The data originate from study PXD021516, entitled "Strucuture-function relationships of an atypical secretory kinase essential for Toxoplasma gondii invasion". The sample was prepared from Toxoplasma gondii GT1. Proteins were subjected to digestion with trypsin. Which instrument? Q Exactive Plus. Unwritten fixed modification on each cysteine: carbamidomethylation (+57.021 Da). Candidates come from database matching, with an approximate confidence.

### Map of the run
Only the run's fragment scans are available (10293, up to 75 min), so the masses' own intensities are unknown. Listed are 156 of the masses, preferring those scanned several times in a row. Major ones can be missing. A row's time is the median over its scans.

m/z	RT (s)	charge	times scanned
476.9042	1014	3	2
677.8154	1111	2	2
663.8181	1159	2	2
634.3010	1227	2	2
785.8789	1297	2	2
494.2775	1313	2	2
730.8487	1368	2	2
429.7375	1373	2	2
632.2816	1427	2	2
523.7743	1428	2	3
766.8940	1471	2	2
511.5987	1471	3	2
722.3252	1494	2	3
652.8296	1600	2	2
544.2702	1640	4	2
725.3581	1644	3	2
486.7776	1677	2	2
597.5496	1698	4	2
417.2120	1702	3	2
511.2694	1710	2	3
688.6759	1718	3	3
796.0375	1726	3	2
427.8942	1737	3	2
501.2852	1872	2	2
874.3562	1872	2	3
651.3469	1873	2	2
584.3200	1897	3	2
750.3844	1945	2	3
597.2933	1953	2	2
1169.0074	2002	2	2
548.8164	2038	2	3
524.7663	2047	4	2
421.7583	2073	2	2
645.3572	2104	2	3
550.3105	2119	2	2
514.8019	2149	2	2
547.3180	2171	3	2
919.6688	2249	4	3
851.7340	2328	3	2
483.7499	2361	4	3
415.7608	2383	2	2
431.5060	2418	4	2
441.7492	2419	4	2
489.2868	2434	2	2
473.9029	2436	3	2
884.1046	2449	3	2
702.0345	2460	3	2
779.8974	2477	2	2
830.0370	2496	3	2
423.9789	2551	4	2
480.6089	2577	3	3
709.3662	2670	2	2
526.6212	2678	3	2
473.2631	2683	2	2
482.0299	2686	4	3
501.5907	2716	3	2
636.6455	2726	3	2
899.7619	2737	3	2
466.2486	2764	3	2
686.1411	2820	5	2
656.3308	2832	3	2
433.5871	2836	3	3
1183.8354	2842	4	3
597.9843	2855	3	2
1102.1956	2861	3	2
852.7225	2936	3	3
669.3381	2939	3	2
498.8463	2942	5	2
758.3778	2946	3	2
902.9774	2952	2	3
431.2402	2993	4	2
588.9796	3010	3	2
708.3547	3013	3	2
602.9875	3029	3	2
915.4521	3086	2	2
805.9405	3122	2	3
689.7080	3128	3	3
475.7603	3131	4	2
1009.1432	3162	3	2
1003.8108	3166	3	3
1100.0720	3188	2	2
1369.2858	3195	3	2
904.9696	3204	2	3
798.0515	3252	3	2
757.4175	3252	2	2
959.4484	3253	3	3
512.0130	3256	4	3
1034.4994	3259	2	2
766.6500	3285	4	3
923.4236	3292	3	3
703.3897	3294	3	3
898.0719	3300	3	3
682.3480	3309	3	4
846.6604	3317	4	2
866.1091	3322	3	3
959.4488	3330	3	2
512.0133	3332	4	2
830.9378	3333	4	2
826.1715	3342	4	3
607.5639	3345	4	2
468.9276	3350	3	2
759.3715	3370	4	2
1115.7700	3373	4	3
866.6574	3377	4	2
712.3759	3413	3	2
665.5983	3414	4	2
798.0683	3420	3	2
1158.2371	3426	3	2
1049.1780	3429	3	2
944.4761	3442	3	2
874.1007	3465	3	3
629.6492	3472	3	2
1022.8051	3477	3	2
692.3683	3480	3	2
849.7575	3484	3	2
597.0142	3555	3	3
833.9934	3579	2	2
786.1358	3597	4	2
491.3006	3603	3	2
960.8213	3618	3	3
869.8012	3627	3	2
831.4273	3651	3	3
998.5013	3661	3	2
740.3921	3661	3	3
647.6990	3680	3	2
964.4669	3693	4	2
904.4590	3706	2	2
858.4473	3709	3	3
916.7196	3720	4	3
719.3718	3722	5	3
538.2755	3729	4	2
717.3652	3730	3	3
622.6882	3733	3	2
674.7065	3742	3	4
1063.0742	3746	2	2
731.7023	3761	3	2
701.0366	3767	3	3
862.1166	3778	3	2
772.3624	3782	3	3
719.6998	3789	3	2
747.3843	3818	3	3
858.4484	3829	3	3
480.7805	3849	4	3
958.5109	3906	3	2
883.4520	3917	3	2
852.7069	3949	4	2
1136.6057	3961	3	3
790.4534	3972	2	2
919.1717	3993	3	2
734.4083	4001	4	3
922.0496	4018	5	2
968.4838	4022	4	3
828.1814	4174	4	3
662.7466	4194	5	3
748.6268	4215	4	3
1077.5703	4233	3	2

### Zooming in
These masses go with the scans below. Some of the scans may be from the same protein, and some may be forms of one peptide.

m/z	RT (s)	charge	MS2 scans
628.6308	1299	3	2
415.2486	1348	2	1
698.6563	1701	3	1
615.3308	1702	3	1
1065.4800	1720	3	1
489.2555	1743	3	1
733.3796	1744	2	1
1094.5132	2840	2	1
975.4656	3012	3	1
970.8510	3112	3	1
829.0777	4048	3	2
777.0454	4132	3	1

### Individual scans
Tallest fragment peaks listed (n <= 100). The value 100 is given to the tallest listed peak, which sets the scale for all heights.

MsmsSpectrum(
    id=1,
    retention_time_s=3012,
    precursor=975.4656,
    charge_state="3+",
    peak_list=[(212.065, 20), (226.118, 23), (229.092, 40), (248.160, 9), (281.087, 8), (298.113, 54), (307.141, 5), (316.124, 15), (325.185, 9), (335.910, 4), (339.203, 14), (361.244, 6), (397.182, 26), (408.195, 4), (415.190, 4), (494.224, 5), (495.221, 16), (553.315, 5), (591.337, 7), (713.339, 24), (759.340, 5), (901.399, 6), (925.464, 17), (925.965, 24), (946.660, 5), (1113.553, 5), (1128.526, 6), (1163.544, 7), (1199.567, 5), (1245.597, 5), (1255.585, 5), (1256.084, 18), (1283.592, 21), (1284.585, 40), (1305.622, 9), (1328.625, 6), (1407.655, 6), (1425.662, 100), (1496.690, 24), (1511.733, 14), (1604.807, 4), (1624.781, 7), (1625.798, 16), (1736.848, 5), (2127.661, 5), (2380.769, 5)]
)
Possible identities:
1. NNSVLAALEDQCLAPGGSDEKFLSTCK (prob. 0.90)
Identified fragments:
b2-NH3+ 212.065
int(APG) 226.118
b2+ 229.092
b3-H2O+ 298.113
y2+ 307.141
b3+ 316.124
int(LAPG) 339.203
b4-H2O+ 397.182
y3+ 408.195
b4+ 415.190
y4+ 495.221
y13++ 713.339
y21++ 1163.544
y23++ 1255.585
y12+ 1328.625
y13-H2O+ 1407.655
y13+ 1425.662
y14+ 1496.690
Likely interfering peptide: VPQLNIGDEYDITELTK, charge 2, m/z 974.50; its peaks: y2+ 248.160, b3+ 325.185, y3+ 361.244, y5+ 591.337, y11+ 1283.592

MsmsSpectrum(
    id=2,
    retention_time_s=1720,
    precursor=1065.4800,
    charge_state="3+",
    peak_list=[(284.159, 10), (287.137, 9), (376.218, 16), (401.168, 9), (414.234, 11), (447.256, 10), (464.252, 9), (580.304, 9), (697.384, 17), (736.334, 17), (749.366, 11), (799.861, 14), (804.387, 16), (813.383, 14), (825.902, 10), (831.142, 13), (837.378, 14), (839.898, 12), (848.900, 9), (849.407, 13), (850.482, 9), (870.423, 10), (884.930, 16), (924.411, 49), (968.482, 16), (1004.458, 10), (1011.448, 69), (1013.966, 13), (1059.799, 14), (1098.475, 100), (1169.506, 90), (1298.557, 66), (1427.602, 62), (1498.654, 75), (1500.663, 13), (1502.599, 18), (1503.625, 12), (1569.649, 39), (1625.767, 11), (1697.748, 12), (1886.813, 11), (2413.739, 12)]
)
Possible identities:
1. VPSPTSKPSSPDETSQAAEEASSSTCEATQK (prob. 0.99)
Identified fragments:
b3+ 284.159
int(SQA) 287.137
y3+ 376.218
int(AAEE) 401.168
int(PTSK) 414.234
y4+ 447.256
b5-H2O+ 464.252
b7+ 697.384
y6+ 736.334
b15++ 749.366
b16-H2O++ 804.387
b16++ 813.383
y7+ 837.378
b17-H2O++ 839.898
b17++ 848.900
b17++ M+1 849.407
y8+ 924.411
b20-H2O++ 1004.458
y9+ 1011.448
p-NH3+++ 1059.799
y10+ 1098.475
y11+ 1169.506
y12+ 1298.557
y13+ 1427.602
y14+ 1498.654
y15+ 1569.649
b16+ 1625.767
y16+ 1697.748

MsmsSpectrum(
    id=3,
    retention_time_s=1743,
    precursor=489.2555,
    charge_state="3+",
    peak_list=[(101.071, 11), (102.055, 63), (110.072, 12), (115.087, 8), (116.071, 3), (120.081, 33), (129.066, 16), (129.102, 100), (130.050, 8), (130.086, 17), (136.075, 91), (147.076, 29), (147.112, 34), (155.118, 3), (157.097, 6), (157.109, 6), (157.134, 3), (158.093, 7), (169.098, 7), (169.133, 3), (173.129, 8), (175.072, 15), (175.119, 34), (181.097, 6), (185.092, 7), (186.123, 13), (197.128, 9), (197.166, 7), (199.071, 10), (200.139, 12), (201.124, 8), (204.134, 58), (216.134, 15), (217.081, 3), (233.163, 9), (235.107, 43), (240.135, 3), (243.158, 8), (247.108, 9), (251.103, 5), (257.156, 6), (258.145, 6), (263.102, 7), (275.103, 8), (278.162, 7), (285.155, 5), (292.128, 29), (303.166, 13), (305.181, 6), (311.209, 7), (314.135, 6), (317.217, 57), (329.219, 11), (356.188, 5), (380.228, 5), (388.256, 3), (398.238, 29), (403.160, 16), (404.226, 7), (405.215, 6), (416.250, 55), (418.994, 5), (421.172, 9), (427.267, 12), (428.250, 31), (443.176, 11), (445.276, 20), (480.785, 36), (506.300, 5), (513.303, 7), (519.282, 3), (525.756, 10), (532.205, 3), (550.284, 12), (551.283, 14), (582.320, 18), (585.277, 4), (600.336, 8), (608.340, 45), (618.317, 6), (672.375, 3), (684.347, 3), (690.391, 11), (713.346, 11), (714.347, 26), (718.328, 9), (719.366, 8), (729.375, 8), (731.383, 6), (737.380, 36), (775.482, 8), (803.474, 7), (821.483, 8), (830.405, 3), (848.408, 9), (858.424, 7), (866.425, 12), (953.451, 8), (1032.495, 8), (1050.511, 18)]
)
Possible identities:
1. SSKLPSEEYQLGK (prob. 0.99)
Identified fragments:
imm. Q 101.071
imm. E 102.055
y1-H2O+ 129.102
y1-NH3+ 130.086
imm. Y 136.075
a2+ 147.076
y1+ 147.112
int(PS-CO) 157.097
b2+ 175.072
int(PS) 185.092
y2-H2O+ 186.123
int(SE-H2O) 199.071
y2+ 204.134
int(SK) 216.134
int(SE) 217.081
b5++ 257.156
b3-H2O+ 285.155
int(YQ) 292.128
b3+ 303.166
int(SKL-H2O) 311.209
int(PSE) 314.135
y3+ 317.217
int(SKL) 329.219
b7-H2O++ 356.188
a4+ 388.256
b4-H2O+ 398.238
int(EYQ-H2O) 403.160
int(YQL) 405.215
b4+ 416.250
int(EYQ) 421.172
y4-H2O+ 427.267
y4-NH3+ 428.250
int(PSEE) 443.176
y4+ 445.276
b5+ 513.303
y9++ 525.756
b6-H2O+ 582.320
b6+ 600.336
y5+ 608.340
y6-H2O+ 719.366
b7+ 729.375
y6+ 737.380
y7-H2O+ 848.408
b8+ 858.424
y7+ 866.425
y8+ 953.451
y9-H2O+ 1032.495
y9+ 1050.511

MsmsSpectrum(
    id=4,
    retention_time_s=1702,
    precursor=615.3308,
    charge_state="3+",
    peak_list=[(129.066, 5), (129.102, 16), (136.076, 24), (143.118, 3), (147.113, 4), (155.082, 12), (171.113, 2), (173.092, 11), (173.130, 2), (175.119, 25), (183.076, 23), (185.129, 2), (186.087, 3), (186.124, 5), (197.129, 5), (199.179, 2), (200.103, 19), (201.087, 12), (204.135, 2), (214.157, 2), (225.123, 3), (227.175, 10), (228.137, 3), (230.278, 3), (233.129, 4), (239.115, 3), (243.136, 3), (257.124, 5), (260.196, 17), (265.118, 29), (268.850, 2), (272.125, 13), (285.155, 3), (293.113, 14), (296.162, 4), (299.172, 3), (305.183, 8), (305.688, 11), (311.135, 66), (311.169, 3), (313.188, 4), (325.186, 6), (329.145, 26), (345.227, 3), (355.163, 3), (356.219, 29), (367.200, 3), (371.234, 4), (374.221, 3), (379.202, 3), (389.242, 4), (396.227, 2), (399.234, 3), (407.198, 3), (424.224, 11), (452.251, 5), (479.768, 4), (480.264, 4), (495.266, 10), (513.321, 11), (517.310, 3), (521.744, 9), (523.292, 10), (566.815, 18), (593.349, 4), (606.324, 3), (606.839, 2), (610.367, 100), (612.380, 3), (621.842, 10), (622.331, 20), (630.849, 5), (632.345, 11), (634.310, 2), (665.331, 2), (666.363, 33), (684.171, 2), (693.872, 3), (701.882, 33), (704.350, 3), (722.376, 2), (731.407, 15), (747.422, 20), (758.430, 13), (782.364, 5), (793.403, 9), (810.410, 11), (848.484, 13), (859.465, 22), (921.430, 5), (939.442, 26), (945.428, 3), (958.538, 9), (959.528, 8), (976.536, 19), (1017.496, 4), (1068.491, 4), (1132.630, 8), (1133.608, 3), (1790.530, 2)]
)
Possible identities:
1. EAQLAAQGVQTHPPAAVR (prob. 0.99)
Identified fragments:
int(AV-CO) 143.118
int(AV) 171.113
a2+ 173.092
y1+ 175.119
b2-H2O+ 183.076
int(LA) 185.129
int(QG) 186.087
int(AQ) 200.103
b2+ 201.087
int(VQ) 228.137
int(TH) 239.115
int(AQG) 257.124
int(QGV) 285.155
y6++ 305.688
b3-H2O+ 311.135
int(AQL) 313.188
b3+ 329.145
y3+ 345.227
y7++ 374.221
y4-NH3+ 399.234
b4-H2O+ 424.224
y9-H2O++ 479.768
y9-NH3++ 480.264
y5+ 513.321
y11++ 566.815
y6-NH3+ 593.349
y6+ 610.367
y12-H2O++ 621.842
y12-NH3++ 622.331
y12++ 630.849
y13++ 666.363
y14++ 701.882
y7+ 747.422
y15++ 758.430
y8+ 848.484
y9-H2O+ 958.538
y9+ 976.536
y11+ 1132.630
Likely interfering peptide: YEEGTEAFTGK, charge 2, m/z 616.28; its peaks: y1+ 147.113, y2+ 204.135, b2+ 293.113, y3+ 305.183, y4+ 452.251, y5+ 523.292, y9+ 939.442, y10+ 1068.491

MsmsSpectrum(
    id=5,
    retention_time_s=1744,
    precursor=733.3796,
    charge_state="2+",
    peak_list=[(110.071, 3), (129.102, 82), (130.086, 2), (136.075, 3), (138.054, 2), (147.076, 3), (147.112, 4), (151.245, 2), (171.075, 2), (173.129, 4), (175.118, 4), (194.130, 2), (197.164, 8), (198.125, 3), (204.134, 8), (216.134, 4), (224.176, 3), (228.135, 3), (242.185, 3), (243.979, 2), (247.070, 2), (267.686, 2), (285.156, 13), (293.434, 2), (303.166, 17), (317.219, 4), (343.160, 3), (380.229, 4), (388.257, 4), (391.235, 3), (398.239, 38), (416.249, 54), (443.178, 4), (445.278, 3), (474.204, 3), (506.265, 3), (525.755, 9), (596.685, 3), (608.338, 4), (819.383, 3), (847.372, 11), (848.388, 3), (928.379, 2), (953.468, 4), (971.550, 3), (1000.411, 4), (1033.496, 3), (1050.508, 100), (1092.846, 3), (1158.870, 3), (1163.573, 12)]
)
Same neutral mass as scan 3, at another charge and at about the same time. The peaks in common include that scan's y1+, y2+, y3+, y4+, y5+, y8+, y9+ and y9++.
Possible identities:
1. SSKLPSEEYQLGK (prob. 0.99)
Identified fragments:
y1-H2O+ 129.102
y1-NH3+ 130.086
imm. Y 136.075
a2+ 147.076
y1+ 147.112
int(SK-H2O) 198.125
y2+ 204.134
int(SK) 216.134
int(KL) 242.185
b3-H2O+ 285.156
b3+ 303.166
y3+ 317.219
a4+ 388.257
b4-H2O+ 398.239
b4+ 416.249
int(PSEE) 443.178
y4+ 445.278
y9++ 525.755
y5+ 608.338
y8+ 953.468
y9-NH3+ 1033.496
y9+ 1050.508
y10+ 1163.573

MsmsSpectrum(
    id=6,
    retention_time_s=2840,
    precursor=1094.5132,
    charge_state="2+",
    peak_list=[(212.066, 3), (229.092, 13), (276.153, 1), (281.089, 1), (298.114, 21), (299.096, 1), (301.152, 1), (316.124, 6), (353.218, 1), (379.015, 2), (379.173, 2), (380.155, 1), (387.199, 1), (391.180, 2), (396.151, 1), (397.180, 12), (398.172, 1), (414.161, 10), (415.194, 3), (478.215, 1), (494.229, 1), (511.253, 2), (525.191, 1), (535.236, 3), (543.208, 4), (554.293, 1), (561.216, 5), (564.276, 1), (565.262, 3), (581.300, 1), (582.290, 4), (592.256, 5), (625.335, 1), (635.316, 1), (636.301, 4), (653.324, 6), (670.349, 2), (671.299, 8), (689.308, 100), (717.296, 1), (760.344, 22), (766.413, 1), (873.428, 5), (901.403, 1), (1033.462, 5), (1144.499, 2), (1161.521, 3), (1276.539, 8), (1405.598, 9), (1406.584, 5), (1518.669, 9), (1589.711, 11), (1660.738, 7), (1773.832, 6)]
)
Compared with scan 1, this peptide measures about 736.36 Da lighter. Recurring here: scan 1's b2+, b3+ and b4+. Shifted by that mass: scan 1's y12+ to 592.256 (y6+ here), y13+ to 689.308 (y7+ here), y14+ to 760.344 (y8+ here).
Possible identities:
1. NNSVLAALEDQCLAPGGSDEK (prob. 0.99)
Identified fragments:
b2-NH3+ 212.066
b2+ 229.092
y2+ 276.153
b3-H2O+ 298.114
b3-NH3+ 299.096
int(NSV) 301.152
b3+ 316.124
a4+ 387.199
y3+ 391.180
b4-H2O+ 397.180
b4-NH3+ 398.172
int(PGGSD) 414.161
b4+ 415.194
y4+ 478.215
b5-NH3+ 511.253
y5+ 535.236
b6-H2O+ 581.300
b6-NH3+ 582.290
y6+ 592.256
b7-NH3+ 653.324
b7+ 670.349
y7-H2O+ 671.299
y7+ 689.308
y8+ 760.344
b8-NH3+ 766.413
y9+ 873.428
y10+ 1033.462
y11-NH3+ 1144.499
y11+ 1161.521
y12+ 1276.539
y13+ 1405.598
y14+ 1518.669
y15+ 1589.711
y16+ 1660.738
y17+ 1773.832

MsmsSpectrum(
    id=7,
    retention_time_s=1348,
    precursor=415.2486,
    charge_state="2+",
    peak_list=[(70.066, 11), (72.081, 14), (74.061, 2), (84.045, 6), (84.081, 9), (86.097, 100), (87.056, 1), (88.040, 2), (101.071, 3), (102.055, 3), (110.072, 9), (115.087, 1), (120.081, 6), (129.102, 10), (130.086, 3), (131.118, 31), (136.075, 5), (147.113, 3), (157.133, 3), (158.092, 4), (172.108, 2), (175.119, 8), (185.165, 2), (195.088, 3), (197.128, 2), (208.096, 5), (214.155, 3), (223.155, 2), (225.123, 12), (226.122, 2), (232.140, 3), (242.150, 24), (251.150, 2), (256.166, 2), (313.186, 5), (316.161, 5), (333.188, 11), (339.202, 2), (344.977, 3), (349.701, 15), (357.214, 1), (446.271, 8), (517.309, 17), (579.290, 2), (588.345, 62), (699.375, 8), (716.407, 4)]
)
Possible identities:
1. LQAAITGR (prob. 0.99)
Identified fragments:
imm. T 74.061
imm. Q-NH3 84.045
imm. L/I 86.097
imm. Q 101.071
y1-NH3+ 158.092
y1+ 175.119
a2+ 214.155
b2-NH3+ 225.123
y2+ 232.140
b2+ 242.150
int(AAI) 256.166
b3+ 313.186
y3-NH3+ 316.161
y3+ 333.188
y7-H2O++ 349.701
int(AAIT) 357.214
y4+ 446.271
y5+ 517.309
y6+ 588.345
y7-NH3+ 699.375
y7+ 716.407

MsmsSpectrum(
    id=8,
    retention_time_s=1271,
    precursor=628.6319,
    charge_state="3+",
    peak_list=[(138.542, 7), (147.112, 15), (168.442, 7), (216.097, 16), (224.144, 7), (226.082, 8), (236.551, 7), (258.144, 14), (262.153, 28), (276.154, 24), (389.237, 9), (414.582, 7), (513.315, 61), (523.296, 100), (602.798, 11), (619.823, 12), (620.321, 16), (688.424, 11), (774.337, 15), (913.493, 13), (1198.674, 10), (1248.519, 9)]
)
Possible identities:
1. RTDSGEQGSSDQLPPPGR (prob. 0.60)
Identified fragments:
y5++ 262.153
y5+ 523.296
b7+ 774.337
b12+ 1248.519

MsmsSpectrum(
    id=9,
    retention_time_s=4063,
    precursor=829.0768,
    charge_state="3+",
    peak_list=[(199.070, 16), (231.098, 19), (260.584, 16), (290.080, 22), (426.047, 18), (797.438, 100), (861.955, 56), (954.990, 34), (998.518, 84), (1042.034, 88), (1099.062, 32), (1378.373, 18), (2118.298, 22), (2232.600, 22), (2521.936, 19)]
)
Possible identities:
1. ECLSSWEPLVSVLEAYYAGRR (prob. 0.90)
Identified fragments:
b2+ 290.080
y14++ 797.438
y15++ 861.955
y16++ 954.990
y17++ 998.518
y18++ 1042.034

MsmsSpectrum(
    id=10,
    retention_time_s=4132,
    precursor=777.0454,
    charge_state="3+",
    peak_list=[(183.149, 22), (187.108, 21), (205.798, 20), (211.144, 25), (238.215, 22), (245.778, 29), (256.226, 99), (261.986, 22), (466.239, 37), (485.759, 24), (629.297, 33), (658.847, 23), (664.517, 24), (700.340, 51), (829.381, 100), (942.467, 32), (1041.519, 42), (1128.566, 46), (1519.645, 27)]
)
Possible identities:
1. ECLSSWEPLVSVLEAYYAGR (prob. 0.90)
Identified fragments:
int(PL-CO) 183.149
int(VS) 187.108
int(PL) 211.144
y4+ 466.239
y5+ 629.297
y6+ 700.340
y7+ 829.381
y8+ 942.467
y10+ 1128.566

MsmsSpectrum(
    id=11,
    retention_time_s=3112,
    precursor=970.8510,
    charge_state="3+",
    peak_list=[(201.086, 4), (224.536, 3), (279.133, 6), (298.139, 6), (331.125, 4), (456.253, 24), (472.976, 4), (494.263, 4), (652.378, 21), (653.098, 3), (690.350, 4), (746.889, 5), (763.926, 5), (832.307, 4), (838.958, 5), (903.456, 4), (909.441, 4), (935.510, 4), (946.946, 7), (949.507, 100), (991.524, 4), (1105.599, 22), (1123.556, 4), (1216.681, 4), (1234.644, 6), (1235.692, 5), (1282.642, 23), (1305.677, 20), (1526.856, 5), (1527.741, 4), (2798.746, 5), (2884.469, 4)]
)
Possible identities:
1. EAFPDRPLLQDPLLAEGVPAEPVPPSR (prob. 0.90)
Identified fragments:
b2+ 201.086
int(PAE) 298.139
y4+ 456.253
int(PAEPV) 494.263
y6+ 652.378
b12++ 690.350
b13++ 746.889
b15++ 838.958
b8-NH3+ 909.441
y9+ 949.507
y11+ 1105.599
y12+ 1234.644
b11+ 1282.642
y13+ 1305.677

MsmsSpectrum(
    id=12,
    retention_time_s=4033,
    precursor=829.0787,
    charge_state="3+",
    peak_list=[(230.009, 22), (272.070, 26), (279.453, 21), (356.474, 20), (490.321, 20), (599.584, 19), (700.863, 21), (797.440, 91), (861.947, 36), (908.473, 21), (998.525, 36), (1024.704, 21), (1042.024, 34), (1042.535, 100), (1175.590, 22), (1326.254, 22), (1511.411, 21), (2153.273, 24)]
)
The same precursor as scan 9. Shared peaks include scan 9's y14++, y15++, y17++ and y18++.
Possible identities:
1. ECLSSWEPLVSVLEAYYAGRR (prob. 0.60)
Identified fragments:
b2-H2O+ 272.070
y14++ 797.440
y15++ 861.947
y17++ 998.525
y18++ 1042.024

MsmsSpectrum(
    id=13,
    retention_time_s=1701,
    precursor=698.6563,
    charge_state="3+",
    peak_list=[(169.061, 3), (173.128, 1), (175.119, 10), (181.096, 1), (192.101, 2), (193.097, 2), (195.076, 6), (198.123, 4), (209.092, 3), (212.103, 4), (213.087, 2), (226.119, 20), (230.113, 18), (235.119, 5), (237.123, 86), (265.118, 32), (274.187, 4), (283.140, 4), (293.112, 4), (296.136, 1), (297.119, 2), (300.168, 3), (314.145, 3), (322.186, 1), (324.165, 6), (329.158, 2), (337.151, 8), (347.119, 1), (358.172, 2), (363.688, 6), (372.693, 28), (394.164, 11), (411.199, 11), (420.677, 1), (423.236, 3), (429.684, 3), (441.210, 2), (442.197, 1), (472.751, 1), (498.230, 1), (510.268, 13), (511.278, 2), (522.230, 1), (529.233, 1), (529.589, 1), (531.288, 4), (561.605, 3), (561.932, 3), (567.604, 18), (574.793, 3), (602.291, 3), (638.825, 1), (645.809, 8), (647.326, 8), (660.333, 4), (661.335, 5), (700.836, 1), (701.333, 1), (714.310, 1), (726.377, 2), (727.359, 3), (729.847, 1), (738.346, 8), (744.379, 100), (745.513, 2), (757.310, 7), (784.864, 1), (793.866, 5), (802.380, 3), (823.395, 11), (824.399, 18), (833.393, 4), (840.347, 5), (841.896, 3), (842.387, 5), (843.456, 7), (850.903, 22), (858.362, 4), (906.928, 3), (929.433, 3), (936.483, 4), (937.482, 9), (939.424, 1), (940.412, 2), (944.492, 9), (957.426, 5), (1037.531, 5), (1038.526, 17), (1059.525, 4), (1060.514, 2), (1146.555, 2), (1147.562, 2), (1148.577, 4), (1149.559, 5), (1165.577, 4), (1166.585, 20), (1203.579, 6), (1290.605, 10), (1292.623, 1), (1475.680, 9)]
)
Possible identities:
1. TYEPQGQSGSDTVPHSTFR (prob. 0.99)
Identified fragments:
y1+ 175.119
int(PQ-CO) 198.123
int(PQ) 226.119
int(PH) 235.119
a2+ 237.123
b2+ 265.118
int(PQG) 283.140
int(YE) 293.112
int(QGQ) 314.145
y2+ 322.186
y5++ 324.165
int(SGSD) 347.119
y6-H2O++ 363.688
y6++ 372.693
b3+ 394.164
int(PQGQ) 411.199
y3+ 423.236
y8++ 472.751
int(PQGQS) 498.230
y4+ 510.268
y16+++ 567.604
y11++ 602.291
y12++ 645.809
y5+ 647.326
y13-H2O++ 700.836
y13-H2O++ M+1 701.333
y6-H2O+ 726.377
y6-NH3+ 727.359
y14++ 738.346
y6+ 744.379
y15-NH3++ 793.866
y15++ 802.380
y16-H2O++ 841.896
y16-NH3++ 842.387
y7+ 843.456
y16++ 850.903
y8+ 944.492
y9+ 1059.525
y10+ 1146.555
y10+ M+1 1147.562
y11+ 1203.579
y12+ 1290.605
y14+ 1475.680
Likely interfering peptide: TQQTIYEQEVR, charge 2, m/z 697.85; its peaks: b2+ 230.113, y2+ 274.187, b3+ 358.172, y4+ 531.288, y5+ 660.333, y6+ 823.395, y7+ 936.483, y8+ 1037.531, y9+ 1165.577

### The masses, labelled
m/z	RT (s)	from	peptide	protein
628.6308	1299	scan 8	RTDSGEQGSSDQLPPPGR (uncertain)	Serine/threonine-protein phosphatase PGAM5, mitochondrial (A0A125YIL9), if the peptide is right
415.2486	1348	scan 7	LQAAITGR	Serine/threonine-protein phosphatase PGAM5, mitochondrial (A0A125YIL9)
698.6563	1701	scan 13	TYEPQGQSGSDTVPHSTFR	Serine/threonine-protein phosphatase PGAM5, mitochondrial (A0A125YIL9)
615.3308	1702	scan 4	EAQLAAQGVQTHPPAAVR	Serine/threonine-protein phosphatase PGAM5, mitochondrial (A0A125YIL9)
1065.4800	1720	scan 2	VPSPTSKPSSPDETSQAAEEASSSTCEATQK	Serine/threonine-protein phosphatase PGAM5, mitochondrial (A0A125YIL9)
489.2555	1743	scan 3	SSKLPSEEYQLGK	Myosin-A (O00934)
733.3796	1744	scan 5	SSKLPSEEYQLGK	Myosin-A (O00934)
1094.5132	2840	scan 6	NNSVLAALEDQCLAPGGSDEK	Myosin-A (O00934)
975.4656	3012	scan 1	NNSVLAALEDQCLAPGGSDEKFLSTCK	Myosin-A (O00934)
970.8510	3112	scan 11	EAFPDRPLLQDPLLAEGVPAEPVPPSR	Serine/threonine-protein phosphatase PGAM5, mitochondrial (A0A125YIL9)
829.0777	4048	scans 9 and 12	ECLSSWEPLVSVLEAYYAGRR	Myosin-A (O00934)
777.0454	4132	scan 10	ECLSSWEPLVSVLEAYYAGR	Myosin-A (O00934)

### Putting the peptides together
- Scans 1, 3, 5, 6, 9 and 10: 5 peptides of Myosin-A (O00934). These scans cover residues 537-563, 743-755 and 774-794 of its 831 residues. Scan 12 may belong here too.
- Scans 2, 4, 7, 11 and 13: 5 peptides of Serine/threonine-protein phosphatase PGAM5, mitochondrial (TGGT1_222910, A0A125YIL9). These scans cover residues 124-154, 162-180, 260-277, 319-326 and 358-384 of its 514 residues. Scan 8 may belong here too.